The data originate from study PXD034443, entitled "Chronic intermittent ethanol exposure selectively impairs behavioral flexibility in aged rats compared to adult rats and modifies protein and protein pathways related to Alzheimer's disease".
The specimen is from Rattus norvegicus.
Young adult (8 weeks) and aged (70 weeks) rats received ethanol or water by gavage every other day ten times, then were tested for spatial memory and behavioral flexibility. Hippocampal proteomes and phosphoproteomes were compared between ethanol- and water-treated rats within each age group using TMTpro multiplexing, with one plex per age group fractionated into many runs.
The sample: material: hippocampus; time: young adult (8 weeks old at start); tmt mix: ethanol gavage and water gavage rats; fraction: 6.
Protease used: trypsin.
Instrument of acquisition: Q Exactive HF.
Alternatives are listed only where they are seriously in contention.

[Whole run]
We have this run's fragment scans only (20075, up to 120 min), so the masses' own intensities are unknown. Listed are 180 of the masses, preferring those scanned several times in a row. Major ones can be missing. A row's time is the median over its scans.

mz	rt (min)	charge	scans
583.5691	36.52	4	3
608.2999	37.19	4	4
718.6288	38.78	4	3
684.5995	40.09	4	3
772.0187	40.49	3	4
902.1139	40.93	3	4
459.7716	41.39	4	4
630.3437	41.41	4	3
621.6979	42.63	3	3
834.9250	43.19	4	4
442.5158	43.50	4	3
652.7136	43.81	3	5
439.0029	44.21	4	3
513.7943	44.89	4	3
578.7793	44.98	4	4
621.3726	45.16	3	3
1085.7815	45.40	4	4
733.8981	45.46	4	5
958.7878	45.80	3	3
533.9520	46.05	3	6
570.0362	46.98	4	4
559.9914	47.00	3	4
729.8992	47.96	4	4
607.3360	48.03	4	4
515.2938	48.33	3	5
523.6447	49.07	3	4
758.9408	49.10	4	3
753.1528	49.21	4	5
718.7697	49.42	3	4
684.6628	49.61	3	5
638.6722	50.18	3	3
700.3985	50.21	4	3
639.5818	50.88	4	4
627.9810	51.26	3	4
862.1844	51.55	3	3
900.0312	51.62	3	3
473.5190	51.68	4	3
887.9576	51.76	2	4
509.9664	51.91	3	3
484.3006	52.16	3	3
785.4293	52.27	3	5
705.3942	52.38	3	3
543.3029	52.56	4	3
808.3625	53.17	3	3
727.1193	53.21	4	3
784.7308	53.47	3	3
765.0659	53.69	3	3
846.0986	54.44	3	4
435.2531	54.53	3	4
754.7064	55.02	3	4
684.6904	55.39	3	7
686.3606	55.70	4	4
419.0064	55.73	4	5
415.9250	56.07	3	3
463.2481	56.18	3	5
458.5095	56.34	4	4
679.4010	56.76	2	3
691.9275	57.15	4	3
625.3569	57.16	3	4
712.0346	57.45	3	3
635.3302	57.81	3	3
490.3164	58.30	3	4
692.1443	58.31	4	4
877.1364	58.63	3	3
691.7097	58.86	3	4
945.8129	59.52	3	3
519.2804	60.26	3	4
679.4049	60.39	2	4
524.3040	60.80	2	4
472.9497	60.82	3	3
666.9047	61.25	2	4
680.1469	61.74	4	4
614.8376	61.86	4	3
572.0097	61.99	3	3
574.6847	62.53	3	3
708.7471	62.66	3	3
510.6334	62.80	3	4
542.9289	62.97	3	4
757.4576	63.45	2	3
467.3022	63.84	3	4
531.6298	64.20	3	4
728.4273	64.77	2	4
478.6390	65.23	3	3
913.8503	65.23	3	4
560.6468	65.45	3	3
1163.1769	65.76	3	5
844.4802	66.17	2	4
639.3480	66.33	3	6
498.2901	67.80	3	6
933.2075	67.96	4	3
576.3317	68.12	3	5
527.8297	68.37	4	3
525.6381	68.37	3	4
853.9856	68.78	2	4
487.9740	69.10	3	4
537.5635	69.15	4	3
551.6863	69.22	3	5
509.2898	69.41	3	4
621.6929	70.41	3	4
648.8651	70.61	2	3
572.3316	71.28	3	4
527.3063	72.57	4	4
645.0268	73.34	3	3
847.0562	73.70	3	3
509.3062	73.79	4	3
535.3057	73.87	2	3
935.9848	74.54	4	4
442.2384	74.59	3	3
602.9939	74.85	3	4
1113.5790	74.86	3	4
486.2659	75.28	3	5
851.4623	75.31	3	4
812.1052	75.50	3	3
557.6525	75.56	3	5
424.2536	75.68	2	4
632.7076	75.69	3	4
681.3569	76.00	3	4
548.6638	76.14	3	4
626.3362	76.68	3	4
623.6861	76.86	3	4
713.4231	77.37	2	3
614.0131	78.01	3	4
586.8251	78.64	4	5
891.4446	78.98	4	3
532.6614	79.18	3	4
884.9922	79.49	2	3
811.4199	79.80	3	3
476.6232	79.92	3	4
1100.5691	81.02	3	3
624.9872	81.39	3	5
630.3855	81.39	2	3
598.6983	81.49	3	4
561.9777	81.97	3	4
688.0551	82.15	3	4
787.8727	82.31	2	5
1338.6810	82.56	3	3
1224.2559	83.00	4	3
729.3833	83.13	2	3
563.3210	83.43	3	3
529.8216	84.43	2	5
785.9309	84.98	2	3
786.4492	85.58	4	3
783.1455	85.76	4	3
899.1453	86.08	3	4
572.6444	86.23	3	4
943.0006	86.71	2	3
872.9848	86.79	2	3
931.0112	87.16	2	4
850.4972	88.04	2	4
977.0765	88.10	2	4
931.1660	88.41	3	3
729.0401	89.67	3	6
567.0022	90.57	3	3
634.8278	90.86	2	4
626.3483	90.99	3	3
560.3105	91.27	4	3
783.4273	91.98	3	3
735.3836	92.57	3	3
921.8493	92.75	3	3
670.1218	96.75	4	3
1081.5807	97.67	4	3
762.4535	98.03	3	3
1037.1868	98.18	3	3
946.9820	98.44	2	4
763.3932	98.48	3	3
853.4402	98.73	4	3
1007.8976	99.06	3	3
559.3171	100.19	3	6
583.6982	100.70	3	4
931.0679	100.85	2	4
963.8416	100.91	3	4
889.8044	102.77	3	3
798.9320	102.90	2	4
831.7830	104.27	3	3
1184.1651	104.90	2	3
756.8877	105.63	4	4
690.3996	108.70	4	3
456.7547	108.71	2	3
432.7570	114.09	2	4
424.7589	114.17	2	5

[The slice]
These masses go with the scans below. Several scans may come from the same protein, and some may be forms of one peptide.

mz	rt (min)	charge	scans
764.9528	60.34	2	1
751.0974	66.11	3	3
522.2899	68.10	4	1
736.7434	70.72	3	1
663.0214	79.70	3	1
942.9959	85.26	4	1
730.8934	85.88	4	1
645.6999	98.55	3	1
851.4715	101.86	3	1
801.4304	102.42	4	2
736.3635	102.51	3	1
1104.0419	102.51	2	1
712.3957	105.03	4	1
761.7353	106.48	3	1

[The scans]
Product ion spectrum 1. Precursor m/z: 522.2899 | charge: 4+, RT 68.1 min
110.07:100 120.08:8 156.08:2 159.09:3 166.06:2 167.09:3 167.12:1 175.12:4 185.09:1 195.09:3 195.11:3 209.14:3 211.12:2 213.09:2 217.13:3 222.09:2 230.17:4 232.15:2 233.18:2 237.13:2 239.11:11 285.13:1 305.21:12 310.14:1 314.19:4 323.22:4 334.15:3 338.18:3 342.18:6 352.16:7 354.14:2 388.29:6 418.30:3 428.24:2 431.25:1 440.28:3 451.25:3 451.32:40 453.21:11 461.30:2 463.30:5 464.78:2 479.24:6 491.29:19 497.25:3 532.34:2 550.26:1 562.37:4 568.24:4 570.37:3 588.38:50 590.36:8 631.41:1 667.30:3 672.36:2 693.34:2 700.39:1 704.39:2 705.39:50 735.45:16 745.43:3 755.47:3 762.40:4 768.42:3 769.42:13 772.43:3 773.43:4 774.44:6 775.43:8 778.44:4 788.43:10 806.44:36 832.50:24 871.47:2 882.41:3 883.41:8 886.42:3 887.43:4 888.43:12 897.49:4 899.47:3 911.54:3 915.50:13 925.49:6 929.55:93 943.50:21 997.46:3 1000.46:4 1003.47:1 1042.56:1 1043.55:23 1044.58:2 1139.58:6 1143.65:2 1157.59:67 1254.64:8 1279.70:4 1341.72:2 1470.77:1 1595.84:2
Ions assigned: 110.07 H immonium, 120.08 F immonium, 159.09 W immonium, 167.12 internal PP-CO, 185.09 internal DP-CO, 195.11 internal PP, 209.14 internal HV-CO, 211.12 internal TH-CO, 213.09 internal DP, 237.13 internal HV, 239.11 internal TH, 285.13 internal FH, 305.21 whole tag, 310.14 internal DPP, 338.18 internal THV, 342.18 internal PPF, 352.16 internal HVD, 354.14 internal DTH, 451.32 y1, 453.21 internal VDTH, 463.30 a1, 479.24 internal PPFH, 491.29 b1, 562.37 a2, 570.37 y2-H2O, 588.38 y2, 590.36 b2, 705.39 b3, 735.45 y3, 778.44 a4, 788.43 b4-H2O, 806.44 b4, 832.50 y4, 915.50 a5, 925.49 b5-H2O, 929.55 y5, 943.50 b5, 1042.56 b6, 1044.58 y6, 1139.58 b7-H2O, 1143.65 y7, 1157.59 b7, 1254.64 b8, 1595.84 y11
Rank 1: [+304.2071]-WVDTHVDPPFHK[+304.2071] (prob. 0.99)
Protein: Magnesium-dependent phosphatase 1 (Mdp1, D4A4U3)

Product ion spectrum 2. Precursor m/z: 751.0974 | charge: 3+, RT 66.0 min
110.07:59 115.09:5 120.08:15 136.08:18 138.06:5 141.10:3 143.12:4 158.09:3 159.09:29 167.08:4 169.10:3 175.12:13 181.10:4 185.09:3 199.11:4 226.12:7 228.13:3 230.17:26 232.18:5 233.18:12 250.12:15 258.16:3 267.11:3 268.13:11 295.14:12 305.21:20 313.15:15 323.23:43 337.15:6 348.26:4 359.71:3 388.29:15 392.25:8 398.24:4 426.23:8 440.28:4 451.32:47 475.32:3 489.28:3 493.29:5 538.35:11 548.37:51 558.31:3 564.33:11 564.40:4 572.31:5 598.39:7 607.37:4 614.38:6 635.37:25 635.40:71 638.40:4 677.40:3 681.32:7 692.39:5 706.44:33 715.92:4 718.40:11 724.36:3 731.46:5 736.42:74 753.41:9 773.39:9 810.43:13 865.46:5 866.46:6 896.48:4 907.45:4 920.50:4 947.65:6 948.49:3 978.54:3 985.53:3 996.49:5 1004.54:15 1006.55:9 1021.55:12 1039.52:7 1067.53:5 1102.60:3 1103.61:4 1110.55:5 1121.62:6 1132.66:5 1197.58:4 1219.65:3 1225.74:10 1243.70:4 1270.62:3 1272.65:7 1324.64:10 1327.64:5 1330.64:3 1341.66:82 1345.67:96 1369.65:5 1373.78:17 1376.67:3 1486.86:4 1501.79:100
Ions assigned: 295.14 internal PTN-H2O, 305.21 whole tag, 313.15 internal PTN, 392.25 b1, 426.23 internal PTNI, 451.32 y1, 493.29 b2, 538.35 y2, 564.33 b3, 607.37 a4, 635.37 b4, 635.40 y3, 706.44 y4, 718.40 b5-H2O, 736.42 b5, 920.50 b7, 1021.55 b8, 1102.60 b9-H2O
Rank 1: [+304.2071]-STAATPSTVPTNIAPSK[+304.2071] (prob. 0.99)
Protein: Mitochondrial antiviral-signaling protein (Mavs, Q66HG9)
Further peaks fit a co-eluting peptide: [+304.2071]-GLYDGPVHEVM[+15.9949]LPAK[+304.2071]PGSGTQAR, charge 4, m/z 751.91; its peaks: 175.12 y1, 475.32 b2, 753.41 b4, 773.39 y8, 810.43 b5, 1006.55 b7, 1272.65 b9, 1373.78 y11, 1486.86 y12

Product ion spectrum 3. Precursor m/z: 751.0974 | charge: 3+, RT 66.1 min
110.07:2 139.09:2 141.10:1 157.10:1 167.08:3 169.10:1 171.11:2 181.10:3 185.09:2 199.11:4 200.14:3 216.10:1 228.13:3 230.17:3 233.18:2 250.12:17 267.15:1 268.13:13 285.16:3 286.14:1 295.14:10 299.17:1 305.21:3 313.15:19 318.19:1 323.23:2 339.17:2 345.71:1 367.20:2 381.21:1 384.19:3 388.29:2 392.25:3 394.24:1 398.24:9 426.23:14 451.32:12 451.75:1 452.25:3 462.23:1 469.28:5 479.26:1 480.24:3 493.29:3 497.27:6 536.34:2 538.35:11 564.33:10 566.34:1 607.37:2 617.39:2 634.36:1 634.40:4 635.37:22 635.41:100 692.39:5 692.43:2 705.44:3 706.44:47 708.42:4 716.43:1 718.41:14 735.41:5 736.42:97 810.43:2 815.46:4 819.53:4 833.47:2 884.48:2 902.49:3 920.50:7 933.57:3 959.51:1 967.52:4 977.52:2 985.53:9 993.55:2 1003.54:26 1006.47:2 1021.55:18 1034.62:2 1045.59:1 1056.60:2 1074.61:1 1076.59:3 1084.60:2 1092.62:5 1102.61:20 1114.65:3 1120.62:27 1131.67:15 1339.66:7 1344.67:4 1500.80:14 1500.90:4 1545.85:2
Same precursor as scan 2 and at about the same time. The peaks in common include that scan's b4, b5, b7, b8, y1, y2, y3 and y4.
Ions assigned: 141.10 internal AP-CO, 157.10 internal PS-CO, 167.08 internal PS-H2O, 169.10 internal AP, 171.11 internal TP-CO, 181.10 internal TP-H2O, 185.09 internal PS, 199.11 internal TP, 200.14 internal NI-CO, 216.10 internal TN, 228.13 internal NI, 268.13 internal TPS-H2O, 286.14 internal TPS, 295.14 internal PTN-H2O, 299.17 internal NIA, 305.21 whole tag, 313.15 internal PTN, 392.25 b1, 426.23 internal PTNI, 451.32 y1, 493.29 b2, 497.27 internal PTNIA, 536.34 a3, 538.35 y2, 564.33 b3, 566.34 y8^2+, 607.37 a4, 617.39 y3-H2O, 635.37 b4, 635.41 y3, 706.44 y4, 708.42 a5, 718.41 b5-H2O, 736.42 b5, 815.46 b6-H2O, 819.53 y5, 833.47 b6, 902.49 b7-H2O, 920.50 b7, 933.57 y6, 993.55 a8, 1003.54 b8-H2O, 1021.55 b8, 1034.62 y7, 1092.62 a9, 1102.61 b9-H2O, 1114.65 y8-NH3, 1120.62 b9, 1131.67 y8, 1545.85 b13
Rank 1: [+304.2071]-STAATPSTVPTNIAPSK[+304.2071] (prob. 0.99)
Protein: Mitochondrial antiviral-signaling protein (Mavs, Q66HG9)

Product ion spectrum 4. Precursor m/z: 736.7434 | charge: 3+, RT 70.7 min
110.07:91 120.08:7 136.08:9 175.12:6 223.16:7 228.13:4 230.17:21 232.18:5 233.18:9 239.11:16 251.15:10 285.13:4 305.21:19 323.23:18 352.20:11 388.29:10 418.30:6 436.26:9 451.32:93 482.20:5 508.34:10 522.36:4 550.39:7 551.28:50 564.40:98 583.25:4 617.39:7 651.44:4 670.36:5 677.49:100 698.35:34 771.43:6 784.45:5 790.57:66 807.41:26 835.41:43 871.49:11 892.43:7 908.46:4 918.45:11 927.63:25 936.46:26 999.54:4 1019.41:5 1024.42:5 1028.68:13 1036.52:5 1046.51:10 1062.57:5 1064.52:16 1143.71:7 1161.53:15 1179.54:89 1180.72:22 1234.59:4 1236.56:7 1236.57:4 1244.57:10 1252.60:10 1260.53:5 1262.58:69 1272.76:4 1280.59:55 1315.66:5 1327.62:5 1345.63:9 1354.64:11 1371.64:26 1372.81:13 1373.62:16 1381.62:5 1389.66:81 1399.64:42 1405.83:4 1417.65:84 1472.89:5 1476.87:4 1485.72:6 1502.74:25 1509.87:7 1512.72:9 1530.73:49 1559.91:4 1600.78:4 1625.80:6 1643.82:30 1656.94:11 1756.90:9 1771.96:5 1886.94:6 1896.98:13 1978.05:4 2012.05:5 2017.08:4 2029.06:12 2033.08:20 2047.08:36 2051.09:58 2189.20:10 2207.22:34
Ions assigned: 110.07 H immonium, 120.08 F immonium, 223.16 internal HL-CO, 239.11 internal HT, 251.15 internal HL, 285.13 internal FH, 305.21 whole tag, 352.20 internal THL, 436.26 b1, 451.32 y1, 482.20 internal HTQD, 551.28 b2, 564.40 y2, 670.36 a3, 677.49 y3, 698.35 b3, 790.57 y4, 807.41 a4, 835.41 b4, 908.46 a5, 918.45 b5-H2O, 927.63 y5, 936.46 b5, 1028.68 y6, 1036.52 a6, 1046.51 b6-H2O, 1064.52 b6, 1143.71 y7, 1161.53 b7-H2O, 1179.54 b7, 1252.60 a8, 1262.58 b8-H2O, 1280.59 b8, 1372.81 y9, 1389.66 a9, 1399.64 b9-H2O, 1417.65 b9, 1502.74 a10, 1509.87 y10, 1512.72 b10-H2O, 1530.73 b10, 1625.80 b11-H2O, 1643.82 b11, 1656.94 y11, 1756.90 b12, 1771.96 y12, 2207.22 precursor
Rank 1: [+304.2071]-MDFHTQDTHLILK[+304.2071] via the M+1 peak (prob. 0.99)
Protein: Centrosomal protein 170B (Cep170b, D4A1G8)

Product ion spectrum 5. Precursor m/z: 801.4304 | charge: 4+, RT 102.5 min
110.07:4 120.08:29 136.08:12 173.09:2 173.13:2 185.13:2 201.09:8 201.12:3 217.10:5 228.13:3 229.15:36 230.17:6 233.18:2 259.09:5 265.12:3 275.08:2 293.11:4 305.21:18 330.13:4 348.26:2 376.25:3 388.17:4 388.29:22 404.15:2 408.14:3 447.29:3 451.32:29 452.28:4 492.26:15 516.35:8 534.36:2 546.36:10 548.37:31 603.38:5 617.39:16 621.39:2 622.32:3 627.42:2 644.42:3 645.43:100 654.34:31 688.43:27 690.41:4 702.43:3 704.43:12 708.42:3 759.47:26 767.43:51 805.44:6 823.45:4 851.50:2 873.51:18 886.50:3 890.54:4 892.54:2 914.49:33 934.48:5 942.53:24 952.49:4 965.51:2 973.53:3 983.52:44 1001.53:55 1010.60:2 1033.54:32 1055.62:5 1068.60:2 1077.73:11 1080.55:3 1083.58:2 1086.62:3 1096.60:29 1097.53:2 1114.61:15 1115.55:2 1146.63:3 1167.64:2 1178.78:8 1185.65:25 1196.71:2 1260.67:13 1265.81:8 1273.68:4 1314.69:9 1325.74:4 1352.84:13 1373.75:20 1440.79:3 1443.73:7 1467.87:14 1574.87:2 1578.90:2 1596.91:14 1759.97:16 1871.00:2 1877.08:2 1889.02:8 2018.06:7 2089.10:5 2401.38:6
Ions assigned: 120.08 F immonium, 136.08 Y immonium, 173.09 internal AE-CO, 173.13 internal SL-CO, 185.13 internal LA, 201.09 internal AE, 201.12 internal SL, 259.09 internal EE, 265.12 internal EY-CO, 293.11 internal EY, 305.21 whole tag, 330.13 internal AEE, 408.14 internal YED, 451.32 y1, 452.28 b1, 516.35 internal TK[+304.2071]-H2O, 534.36 internal TK[+304.2071], 548.37 y2, 621.39 internal STK[+304.2071], 627.42 y3-H2O, 645.43 y3, 654.34 b3, 708.42 internal SSTK[+304.2071], 767.43 b4, 886.50 a5, 914.49 b5, 973.53 a6, 983.52 b6-H2O, 1001.53 b6, 1077.73 y4, 1086.62 a7, 1096.60 b7-H2O, 1114.61 b7, 1167.64 b8-H2O, 1178.78 y5, 1185.65 b8, 1265.81 y6, 1314.69 b9, 1352.84 y7, 1443.73 b10, 1467.87 y8, 1578.90 y9-H2O, 1596.91 y9, 1759.97 y10, 1871.00 y11-H2O, 1889.02 y11, 2018.06 y12, 2089.10 y13
Rank 1: [+304.2071]-FSDLFSLAEEYEDSSTK[+304.2071]PPK[+304.2071] (prob. 0.99)
Protein: Integrator complex subunit 3 (Ints3, D3ZUT9)
Further peaks fit a co-eluting peptide: [+304.2071]-QAVTPPGLQEAINDLVK[+304.2071], charge 3, m/z 801.14; its peaks: 603.38 b3, 704.43 b4, 892.54 y5, 1325.74 b10

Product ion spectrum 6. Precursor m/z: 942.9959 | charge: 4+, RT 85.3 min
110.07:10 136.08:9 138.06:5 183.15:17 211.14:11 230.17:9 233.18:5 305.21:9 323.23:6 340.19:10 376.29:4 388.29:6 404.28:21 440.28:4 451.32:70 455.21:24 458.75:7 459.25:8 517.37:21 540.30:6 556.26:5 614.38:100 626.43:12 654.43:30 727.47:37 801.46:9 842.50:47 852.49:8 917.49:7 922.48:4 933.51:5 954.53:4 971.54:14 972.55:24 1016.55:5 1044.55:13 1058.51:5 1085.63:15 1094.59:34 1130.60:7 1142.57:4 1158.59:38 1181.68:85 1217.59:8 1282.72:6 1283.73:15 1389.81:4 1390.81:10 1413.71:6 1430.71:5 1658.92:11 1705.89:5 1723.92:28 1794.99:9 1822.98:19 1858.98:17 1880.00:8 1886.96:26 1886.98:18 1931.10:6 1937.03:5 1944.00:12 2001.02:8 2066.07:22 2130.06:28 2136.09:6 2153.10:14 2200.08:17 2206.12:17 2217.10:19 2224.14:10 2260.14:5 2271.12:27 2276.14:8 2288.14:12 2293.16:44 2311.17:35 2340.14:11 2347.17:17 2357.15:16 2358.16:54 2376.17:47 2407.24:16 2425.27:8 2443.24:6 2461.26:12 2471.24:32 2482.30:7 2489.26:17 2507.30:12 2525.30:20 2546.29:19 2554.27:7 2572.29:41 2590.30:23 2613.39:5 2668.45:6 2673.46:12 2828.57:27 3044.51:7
Ions assigned: -
Rank 1: no reliable match

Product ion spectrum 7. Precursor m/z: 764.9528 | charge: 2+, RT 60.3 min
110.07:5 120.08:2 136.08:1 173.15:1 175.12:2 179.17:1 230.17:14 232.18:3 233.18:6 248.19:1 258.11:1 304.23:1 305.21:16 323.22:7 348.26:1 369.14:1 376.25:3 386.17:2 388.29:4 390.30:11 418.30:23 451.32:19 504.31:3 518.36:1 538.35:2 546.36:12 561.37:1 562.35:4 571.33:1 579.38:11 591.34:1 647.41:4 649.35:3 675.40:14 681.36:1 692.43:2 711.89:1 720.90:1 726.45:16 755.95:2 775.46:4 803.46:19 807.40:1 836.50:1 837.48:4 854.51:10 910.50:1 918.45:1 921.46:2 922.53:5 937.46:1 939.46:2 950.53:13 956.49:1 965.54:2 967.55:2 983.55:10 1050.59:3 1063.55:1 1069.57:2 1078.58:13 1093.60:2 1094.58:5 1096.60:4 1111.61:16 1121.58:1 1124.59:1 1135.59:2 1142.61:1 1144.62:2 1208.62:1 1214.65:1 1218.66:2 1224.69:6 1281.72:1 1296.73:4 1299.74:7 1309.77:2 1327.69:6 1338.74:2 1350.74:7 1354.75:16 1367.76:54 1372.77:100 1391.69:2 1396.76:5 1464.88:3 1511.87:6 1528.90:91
Ions assigned: 120.08 F immonium, 305.21 whole tag, 386.17 internal QEQ, 390.30 a1, 418.30 b1, 451.32 y1, 518.36 a2, 546.36 b2, 561.37 y2-H2O, 562.35 y2-NH3, 579.38 y2, 647.41 a3, 675.40 b3, 726.45 y3, 755.95 precursor-H2O^2+, 775.46 a4, 803.46 b4, 836.50 y4-H2O, 837.48 y4-NH3, 854.51 y4, 922.53 a5, 950.53 b5, 965.54 y5-H2O, 983.55 y5, 1050.59 a6, 1078.58 b6, 1093.60 y6-H2O, 1094.58 y6-NH3, 1111.61 y6, 1528.90 precursor
Rank 1: [+304.2071]-IQEQFQK[+304.2071] (prob. 0.99)
Protein: NudC domain containing 3 (Nudcd3, A0A8I6A4I4)

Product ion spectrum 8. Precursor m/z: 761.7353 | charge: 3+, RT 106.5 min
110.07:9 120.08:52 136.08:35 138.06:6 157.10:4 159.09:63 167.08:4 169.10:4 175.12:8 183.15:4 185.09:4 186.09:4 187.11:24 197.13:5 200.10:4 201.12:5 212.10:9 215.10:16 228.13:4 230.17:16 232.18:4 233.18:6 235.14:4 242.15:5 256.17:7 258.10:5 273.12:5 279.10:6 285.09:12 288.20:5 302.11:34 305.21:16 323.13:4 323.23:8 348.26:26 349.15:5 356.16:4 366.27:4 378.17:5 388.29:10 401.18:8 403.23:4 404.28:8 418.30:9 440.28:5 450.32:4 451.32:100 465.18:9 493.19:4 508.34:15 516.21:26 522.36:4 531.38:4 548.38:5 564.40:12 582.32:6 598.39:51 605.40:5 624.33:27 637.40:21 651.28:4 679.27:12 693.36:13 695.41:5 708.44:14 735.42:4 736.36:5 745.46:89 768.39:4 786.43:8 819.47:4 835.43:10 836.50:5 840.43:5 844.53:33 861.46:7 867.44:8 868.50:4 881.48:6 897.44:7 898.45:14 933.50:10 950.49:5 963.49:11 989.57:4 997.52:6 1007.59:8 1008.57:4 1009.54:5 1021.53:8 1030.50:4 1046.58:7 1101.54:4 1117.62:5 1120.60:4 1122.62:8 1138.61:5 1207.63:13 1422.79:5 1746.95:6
Ions assigned: 120.08 F immonium, 175.12 y1, 273.12 y2-NH3, 305.21 whole tag, 624.33 b3, 736.36 y6, 835.43 b5, 950.49 y8, 963.49 b6, 1021.53 y9, 1120.60 y10, 1207.63 y11
Rank 1: [+304.2071]-GFDPNQISVATLLFEGDR (prob. 0.90)
Protein: Alkyldihydroxyacetonephosphate synthase, peroxisomal (Agps, Q9EQR2)

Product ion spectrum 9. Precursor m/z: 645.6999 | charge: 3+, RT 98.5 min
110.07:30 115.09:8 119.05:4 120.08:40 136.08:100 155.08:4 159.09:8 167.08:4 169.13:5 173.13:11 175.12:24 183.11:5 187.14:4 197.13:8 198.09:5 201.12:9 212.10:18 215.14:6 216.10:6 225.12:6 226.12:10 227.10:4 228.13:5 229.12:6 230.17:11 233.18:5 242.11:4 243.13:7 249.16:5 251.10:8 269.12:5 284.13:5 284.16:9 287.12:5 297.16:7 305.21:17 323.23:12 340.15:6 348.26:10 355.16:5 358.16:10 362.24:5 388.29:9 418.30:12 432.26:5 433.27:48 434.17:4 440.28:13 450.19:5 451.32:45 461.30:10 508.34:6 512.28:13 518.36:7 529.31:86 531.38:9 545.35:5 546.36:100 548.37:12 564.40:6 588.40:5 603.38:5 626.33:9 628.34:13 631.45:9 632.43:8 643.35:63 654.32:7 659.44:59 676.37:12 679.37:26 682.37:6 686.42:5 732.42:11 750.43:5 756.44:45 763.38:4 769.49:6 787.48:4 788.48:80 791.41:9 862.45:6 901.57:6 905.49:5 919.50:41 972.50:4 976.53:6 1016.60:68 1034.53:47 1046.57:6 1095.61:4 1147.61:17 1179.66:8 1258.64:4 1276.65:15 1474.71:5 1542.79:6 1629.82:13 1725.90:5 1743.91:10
Ions assigned: 136.08 Y immonium, 155.08 internal PG, 173.13 internal SI-CO, 175.12 y1, 183.11 internal SI-H2O, 201.12 internal SI, 212.10 internal NP, 215.14 internal IE-CO, 225.12 internal IE-H2O, 228.13 internal LN, 229.12 internal LD, 242.11 internal PGS, 243.13 internal IE, 269.12 internal NPG, 305.21 whole tag, 432.26 y4, 433.27 b1, 512.28 y5-NH3, 518.36 a2, 529.31 y5, 546.36 b2, 626.33 y6-NH3, 631.45 a3, 643.35 y6, 659.44 b3, 756.44 y7, 788.48 b4, 901.57 b5, 919.50 y8, 1016.60 b6, 1034.53 y9, 1147.61 y10, 1179.66 b7, 1258.64 y11-H2O, 1276.65 y11
Rank 1: [+304.2071]-QLIELDYLNPGSIR (prob. 0.99)
Protein: Probable ATP-dependent RNA helicase DDX20 (Ddx20, F1MAM8)

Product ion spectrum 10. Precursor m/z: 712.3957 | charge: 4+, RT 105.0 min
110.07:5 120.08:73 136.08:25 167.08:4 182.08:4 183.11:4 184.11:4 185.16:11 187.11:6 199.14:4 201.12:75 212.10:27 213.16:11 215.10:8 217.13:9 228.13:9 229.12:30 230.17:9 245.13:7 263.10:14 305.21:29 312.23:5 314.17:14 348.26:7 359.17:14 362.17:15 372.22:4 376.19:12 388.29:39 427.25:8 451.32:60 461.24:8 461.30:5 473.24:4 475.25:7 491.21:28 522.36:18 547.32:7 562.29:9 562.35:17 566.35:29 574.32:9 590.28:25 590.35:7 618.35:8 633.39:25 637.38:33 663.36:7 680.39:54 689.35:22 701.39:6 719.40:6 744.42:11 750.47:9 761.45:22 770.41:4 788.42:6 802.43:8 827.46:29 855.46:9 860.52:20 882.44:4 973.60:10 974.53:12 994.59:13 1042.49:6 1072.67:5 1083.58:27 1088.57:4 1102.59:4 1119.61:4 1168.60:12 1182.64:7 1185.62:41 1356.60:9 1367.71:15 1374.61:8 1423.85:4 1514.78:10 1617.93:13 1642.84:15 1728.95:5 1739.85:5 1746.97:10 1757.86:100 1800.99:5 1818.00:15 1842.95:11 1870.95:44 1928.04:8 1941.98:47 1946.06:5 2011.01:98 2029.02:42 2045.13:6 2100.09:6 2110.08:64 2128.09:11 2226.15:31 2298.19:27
Ions assigned: 120.08 F immonium, 201.12 a2, 229.12 b2, 305.21 whole tag, 312.23 internal VVI, 314.17 internal DVV, 359.17 internal PNF, 362.17 internal FDV, 376.19 b3, 427.25 internal DVVI, 451.32 y1, 461.24 internal FDVV, 475.25 internal LFDV, 491.21 b4, 562.29 a5, 566.35 y2, 590.28 b5, 633.39 internal AEK[+304.2071], 663.36 y3-NH3, 680.39 y3, 689.35 b6, 761.45 internal QAEK[+304.2071], 802.43 b7, 827.46 y4, 974.53 y5, 1083.58 b10-NH3, 1088.57 y6, 1168.60 y7-NH3, 1185.62 y7, 1617.93 y8, 1728.95 y9-H2O, 1746.97 y9, 1800.99 y10-NH3, 1818.00 y10, 1928.04 y11-H2O, 1946.06 y11, 2045.13 y12
Rank 1: DLFDVVIVQAEK[+304.2071]PNFFNDK[+304.2071] (prob. 0.99)
Protein: 5'-nucleotidase domain containing 3 (Nt5dc3, D3ZAI6)

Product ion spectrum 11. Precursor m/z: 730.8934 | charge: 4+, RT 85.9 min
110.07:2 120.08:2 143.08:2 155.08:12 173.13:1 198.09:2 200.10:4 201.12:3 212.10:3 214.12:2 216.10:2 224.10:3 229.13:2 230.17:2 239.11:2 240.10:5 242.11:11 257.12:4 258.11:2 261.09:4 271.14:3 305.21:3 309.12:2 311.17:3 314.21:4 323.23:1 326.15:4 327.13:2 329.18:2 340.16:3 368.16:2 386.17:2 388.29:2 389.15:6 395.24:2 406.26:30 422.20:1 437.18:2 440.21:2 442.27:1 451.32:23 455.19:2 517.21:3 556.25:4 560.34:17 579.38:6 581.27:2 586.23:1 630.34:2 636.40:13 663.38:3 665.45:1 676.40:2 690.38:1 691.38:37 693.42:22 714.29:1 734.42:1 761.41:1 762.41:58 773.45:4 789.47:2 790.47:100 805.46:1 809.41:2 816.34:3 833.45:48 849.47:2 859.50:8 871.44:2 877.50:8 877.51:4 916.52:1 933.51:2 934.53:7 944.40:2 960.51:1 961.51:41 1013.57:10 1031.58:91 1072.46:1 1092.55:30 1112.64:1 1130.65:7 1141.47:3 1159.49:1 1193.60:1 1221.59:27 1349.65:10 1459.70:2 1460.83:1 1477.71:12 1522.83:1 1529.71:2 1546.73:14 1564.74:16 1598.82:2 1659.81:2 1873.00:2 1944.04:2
Ions assigned: 143.08 internal AA, 155.08 internal PG, 173.13 internal SL-CO, 198.09 internal QS-H2O, 200.10 internal AQ, 201.12 internal SL, 212.10 internal PGG, 216.10 internal QS, 224.10 internal PGS-H2O, 229.13 internal QQ-CO, 240.10 internal EQ-H2O, 242.11 internal PGS, 257.12 internal QQ, 258.11 internal EQ, 261.09 internal ME, 271.14 internal AAQ, 305.21 whole tag, 311.17 internal QSL-H2O, 314.21 internal SLL, 329.18 internal QSL, 340.16 internal PGGQ, 368.16 internal EQQ-H2O, 386.17 internal EQQ, 389.15 internal QME, 406.26 b1, 442.27 internal QSLL, 451.32 y1, 517.21 internal QMEQ, 556.25 internal PGMAAQ, 560.34 b3, 579.38 y2, 636.40 y3, 663.38 a4, 676.40 y4-NH3, 691.38 b4, 693.42 y4, 734.42 a5, 762.41 b5, 773.45 y5-NH3, 790.47 y5, 805.46 a6, 833.45 b6, 859.50 y6-H2O, 877.50 y6, 916.52 y7-H2O, 933.51 a7, 934.53 y7, 961.51 b7, 1013.57 y8-H2O, 1031.58 y8, 1092.55 b8, 1112.64 y9-H2O, 1130.65 y9, 1193.60 a9, 1221.59 b9, 1349.65 b10, 1459.70 b11-H2O, 1477.71 b11, 1546.73 b12-H2O, 1564.74 b12, 1659.81 b13-H2O
Rank 1: [+304.2071]-TPGMAAQMEQQSLLVPGSPGGQK[+304.2071] (prob. 0.99)
Protein: Centrosomal protein 170B (Cep170b, D4A1G8)

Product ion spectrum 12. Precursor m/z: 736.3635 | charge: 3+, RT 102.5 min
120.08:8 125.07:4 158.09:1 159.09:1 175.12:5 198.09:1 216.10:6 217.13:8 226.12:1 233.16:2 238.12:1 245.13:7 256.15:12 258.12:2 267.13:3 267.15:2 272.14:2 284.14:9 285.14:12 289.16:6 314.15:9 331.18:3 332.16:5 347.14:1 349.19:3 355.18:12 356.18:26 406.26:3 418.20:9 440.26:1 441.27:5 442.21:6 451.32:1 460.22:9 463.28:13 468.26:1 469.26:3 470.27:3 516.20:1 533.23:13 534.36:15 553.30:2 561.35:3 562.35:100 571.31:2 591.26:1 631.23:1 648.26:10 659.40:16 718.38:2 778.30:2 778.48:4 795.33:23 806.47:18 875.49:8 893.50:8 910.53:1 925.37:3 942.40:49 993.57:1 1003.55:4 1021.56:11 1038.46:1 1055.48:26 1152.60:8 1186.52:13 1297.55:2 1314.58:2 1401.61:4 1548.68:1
Ions assigned: 120.08 F immonium, 158.09 y1-NH3, 175.12 y1, 198.09 internal SQ-H2O, 216.10 internal SQ, 217.13 internal PF-CO, 245.13 internal PF, 272.14 y2-NH3, 289.16 y2, 314.15 internal PFS-H2O, 332.16 internal PFS, 347.14 internal SQM, 406.26 b1, 418.20 y3, 460.22 internal PFSQ, 463.28 b2, 516.20 y4-NH3, 533.23 y4, 534.36 a3, 562.35 b3, 591.26 internal PFSQM, 631.23 y5-NH3, 648.26 y5, 659.40 b4, 778.30 y6-NH3, 778.48 a5, 795.33 y6, 806.47 b5, 875.49 b6-H2O, 893.50 b6, 925.37 y7-NH3, 942.40 y7, 993.57 a7, 1003.55 b7-H2O, 1021.56 b7, 1038.46 y8-NH3, 1055.48 y8, 1152.60 b8, 1186.52 y9, 1297.55 y10-NH3, 1314.58 y10, 1401.61 y11, 1548.68 y12
Rank 1: [+304.2071]-TGVPFSQMIFFDDENR (prob. 0.99)
Protein: Magnesium-dependent phosphatase 1 (Mdp1, D4A4U3)

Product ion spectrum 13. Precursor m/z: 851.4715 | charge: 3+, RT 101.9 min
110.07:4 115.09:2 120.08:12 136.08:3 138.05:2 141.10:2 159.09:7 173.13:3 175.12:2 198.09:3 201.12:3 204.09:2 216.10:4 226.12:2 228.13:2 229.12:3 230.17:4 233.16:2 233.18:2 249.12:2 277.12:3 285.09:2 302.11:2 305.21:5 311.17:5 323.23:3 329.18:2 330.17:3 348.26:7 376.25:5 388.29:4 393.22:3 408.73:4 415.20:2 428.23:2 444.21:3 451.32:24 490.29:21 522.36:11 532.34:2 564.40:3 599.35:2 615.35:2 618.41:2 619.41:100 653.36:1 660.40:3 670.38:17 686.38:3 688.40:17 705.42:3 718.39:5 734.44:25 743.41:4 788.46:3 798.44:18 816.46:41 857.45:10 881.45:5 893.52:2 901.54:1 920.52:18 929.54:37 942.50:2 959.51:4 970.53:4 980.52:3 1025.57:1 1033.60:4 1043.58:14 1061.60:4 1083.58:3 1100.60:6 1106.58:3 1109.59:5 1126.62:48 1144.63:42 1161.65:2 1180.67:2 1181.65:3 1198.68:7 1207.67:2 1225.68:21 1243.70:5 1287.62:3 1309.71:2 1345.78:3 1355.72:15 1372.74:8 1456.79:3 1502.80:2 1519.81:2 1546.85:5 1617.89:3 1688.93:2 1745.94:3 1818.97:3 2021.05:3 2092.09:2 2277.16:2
Ions assigned: 120.08 F immonium, 159.09 W immonium, 173.13 internal TV-CO, 198.09 internal NT-H2O, 201.12 internal TV, 216.10 internal NT, 228.13 internal LN, 229.12 internal VE, 249.12 internal EF-CO, 277.12 internal EF, 302.11 internal WD, 305.21 whole tag, 311.17 internal LNT-H2O, 329.18 internal LNT, 330.17 internal TVE, 348.26 a1, 376.25 b1, 415.20 internal LWD, 444.21 internal NTVE, 451.32 y1, 490.29 b2, 522.36 y2, 619.41 y3, 660.40 a4, 670.38 b4-H2O, 688.40 b4, 734.44 y4, 788.46 a5, 798.44 b5-H2O, 816.46 b5, 901.54 a6, 920.52 y5, 929.54 b6, 1025.57 b7-H2O, 1033.60 y6, 1043.58 b7, 1126.62 b8-H2O, 1144.63 b8, 1180.67 y7, 1225.68 b9-H2O, 1243.70 b9, 1309.71 y8, 1355.72 b10-NH3, 1372.74 b10, 1502.80 b11-NH3, 1519.81 b11, 1818.97 b13
Rank 1: [+304.2071]-ANPTQLNTVEFLWDPAK[+304.2071] (prob. 0.99)
Protein: RCG50655 (Tfcp2, A6KCK2)

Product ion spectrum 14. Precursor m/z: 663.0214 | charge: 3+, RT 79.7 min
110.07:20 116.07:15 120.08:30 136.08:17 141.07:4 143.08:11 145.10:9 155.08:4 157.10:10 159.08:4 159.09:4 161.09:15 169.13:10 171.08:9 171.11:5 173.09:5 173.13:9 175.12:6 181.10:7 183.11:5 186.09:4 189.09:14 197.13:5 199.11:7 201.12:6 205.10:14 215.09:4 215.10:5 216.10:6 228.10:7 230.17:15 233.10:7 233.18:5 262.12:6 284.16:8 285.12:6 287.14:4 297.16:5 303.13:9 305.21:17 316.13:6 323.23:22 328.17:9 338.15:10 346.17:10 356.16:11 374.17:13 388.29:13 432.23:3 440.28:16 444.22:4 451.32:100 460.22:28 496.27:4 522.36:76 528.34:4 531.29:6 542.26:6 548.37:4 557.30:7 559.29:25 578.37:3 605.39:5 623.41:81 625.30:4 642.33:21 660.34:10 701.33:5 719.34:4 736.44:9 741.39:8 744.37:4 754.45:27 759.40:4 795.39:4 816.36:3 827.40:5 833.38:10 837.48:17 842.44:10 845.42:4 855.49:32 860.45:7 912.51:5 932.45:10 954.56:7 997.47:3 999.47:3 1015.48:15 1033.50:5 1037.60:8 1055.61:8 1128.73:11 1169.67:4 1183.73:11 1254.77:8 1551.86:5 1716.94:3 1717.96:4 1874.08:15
Ions assigned: 120.08 F immonium, 141.07 internal TG-H2O, 145.10 internal TA-CO, 155.08 internal TA-H2O, 159.08 internal TG, 161.09 a2, 171.08 b2-H2O, 171.11 internal PT-CO, 173.09 internal TA, 173.13 internal VT-CO, 181.10 internal PT-H2O, 183.11 internal VT-H2O, 186.09 internal GGA, 189.09 b2, 199.11 internal PT, 201.12 internal VT, 205.10 internal TM-CO, 215.09 internal TM-H2O, 216.10 internal TGG, 228.10 b3-H2O, 233.10 internal TM, 262.12 internal FN, 285.12 b4-H2O, 287.14 internal TGGA, 303.13 b4, 305.21 whole tag, 346.17 a5, 356.16 b5-H2O, 374.17 b5, 451.32 y1, 460.22 internal PTFN, 522.36 y2, 559.29 internal PTFNV, 605.39 y3-H2O, 623.41 y3, 660.34 internal PTFNVT, 701.33 b8-H2O, 719.34 b8, 736.44 y4-H2O, 754.45 y4, 816.36 b9-NH3, 833.38 b9, 837.48 y5-H2O, 855.49 y5, 932.45 b10, 954.56 y6, 1015.48 b11-H2O, 1033.50 b11, 1037.60 y7-H2O, 1055.61 y7
Rank 1: STGGAPTFNVTVTMTAK[+304.2071] (prob. 0.99)
Protein: Profilin-1 (Pfn1, P62963)

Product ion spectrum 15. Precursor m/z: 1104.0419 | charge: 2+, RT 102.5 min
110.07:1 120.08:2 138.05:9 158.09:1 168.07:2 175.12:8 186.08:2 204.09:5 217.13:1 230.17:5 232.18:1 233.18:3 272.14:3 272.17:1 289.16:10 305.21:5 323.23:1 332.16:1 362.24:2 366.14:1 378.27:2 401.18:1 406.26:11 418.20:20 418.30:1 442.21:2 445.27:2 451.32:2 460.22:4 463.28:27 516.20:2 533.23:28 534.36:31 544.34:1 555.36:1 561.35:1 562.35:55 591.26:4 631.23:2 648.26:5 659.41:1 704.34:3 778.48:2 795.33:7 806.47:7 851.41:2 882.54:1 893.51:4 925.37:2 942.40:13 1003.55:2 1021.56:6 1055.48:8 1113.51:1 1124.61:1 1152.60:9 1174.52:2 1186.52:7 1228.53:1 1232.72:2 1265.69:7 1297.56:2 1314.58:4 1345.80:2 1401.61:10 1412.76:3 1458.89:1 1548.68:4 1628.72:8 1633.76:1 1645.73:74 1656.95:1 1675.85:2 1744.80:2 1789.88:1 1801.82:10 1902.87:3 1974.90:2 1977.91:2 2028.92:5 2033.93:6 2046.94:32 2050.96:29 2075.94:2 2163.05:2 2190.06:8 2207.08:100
Same neutral mass as scan 12, at another charge and at about the same time. Shared peaks include that scan's y5, y6, y7, y8, y9, y10, y11 and y12.
Ions assigned: 120.08 F immonium, 158.09 y1-NH3, 175.12 y1, 272.14 y2-NH3, 289.16 y2, 305.21 whole tag, 332.16 internal PFS, 378.27 a1, 401.18 y3-NH3, 406.26 b1, 418.20 y3, 445.27 b2-H2O, 460.22 internal PFSQ, 463.28 b2, 516.20 y4-NH3, 533.23 y4, 534.36 a3, 544.34 b3-H2O, 562.35 b3, 591.26 internal PFSQM, 631.23 y5-NH3, 648.26 y5, 659.41 b4, 704.34 internal PFSQMI, 778.48 a5, 795.33 y6, 806.47 b5, 893.51 b6, 925.37 y7-NH3, 942.40 y7, 1003.55 b7-H2O, 1021.56 b7, 1055.48 y8, 1124.61 a8, 1152.60 b8, 1186.52 y9, 1265.69 b9, 1297.56 y10-NH3, 1314.58 y10, 1401.61 y11, 1412.76 b10, 1548.68 y12, 1628.72 y13-NH3, 1645.73 y13, 1744.80 y14, 1789.88 b13, 1801.82 y15, 2207.08 precursor
Rank 1: [+304.2071]-TGVPFSQMIFFDDENR (prob. 0.99)
Protein: Magnesium-dependent phosphatase 1 (Mdp1, D4A4U3)

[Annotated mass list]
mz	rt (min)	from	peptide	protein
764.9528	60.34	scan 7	[+304.2071]-IQEQFQK[+304.2071]	Nudcd3
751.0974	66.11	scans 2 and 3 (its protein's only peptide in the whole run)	[+304.2071]-STAATPSTVPTNIAPSK[+304.2071]	Mavs (rests on one peptide)
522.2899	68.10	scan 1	[+304.2071]-WVDTHVDPPFHK[+304.2071]	Mdp1
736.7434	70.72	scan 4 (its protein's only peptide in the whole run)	[+304.2071]-MDFHTQDTHLILK[+304.2071] via the M+1 peak	Cep170b (rests on one peptide)
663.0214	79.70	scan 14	STGGAPTFNVTVTMTAK[+304.2071]	Pfn1
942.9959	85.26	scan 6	no label	-
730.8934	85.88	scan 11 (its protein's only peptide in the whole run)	[+304.2071]-TPGMAAQMEQQSLLVPGSPGGQK[+304.2071]	Cep170b (rests on one peptide)
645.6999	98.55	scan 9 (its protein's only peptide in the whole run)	[+304.2071]-QLIELDYLNPGSIR	Ddx20 (rests on one peptide)
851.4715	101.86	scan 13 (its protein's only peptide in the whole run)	[+304.2071]-ANPTQLNTVEFLWDPAK[+304.2071]	Tfcp2 (rests on one peptide)
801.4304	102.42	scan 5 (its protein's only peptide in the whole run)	[+304.2071]-FSDLFSLAEEYEDSSTK[+304.2071]PPK[+304.2071]	Ints3 (rests on one peptide)
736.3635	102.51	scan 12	[+304.2071]-TGVPFSQMIFFDDENR	Mdp1
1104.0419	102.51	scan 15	[+304.2071]-TGVPFSQMIFFDDENR	Mdp1
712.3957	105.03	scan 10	DLFDVVIVQAEK[+304.2071]PNFFNDK[+304.2071]	Nt5dc3
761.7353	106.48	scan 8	[+304.2071]-GFDPNQISVATLLFEGDR	Agps

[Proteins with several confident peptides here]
- Scans 1, 12 and 15: 2 peptides of Magnesium-dependent phosphatase 1 (Mdp1, D4A4U3). These scans cover residues 20-31 and 111-126 of its 236 residues.
- Scans 4 and 11: 2 peptides of Centrosomal protein 170B (Cep170b, D4A1G8). These scans cover residues 636-658 and 897-909 of its 1575 residues.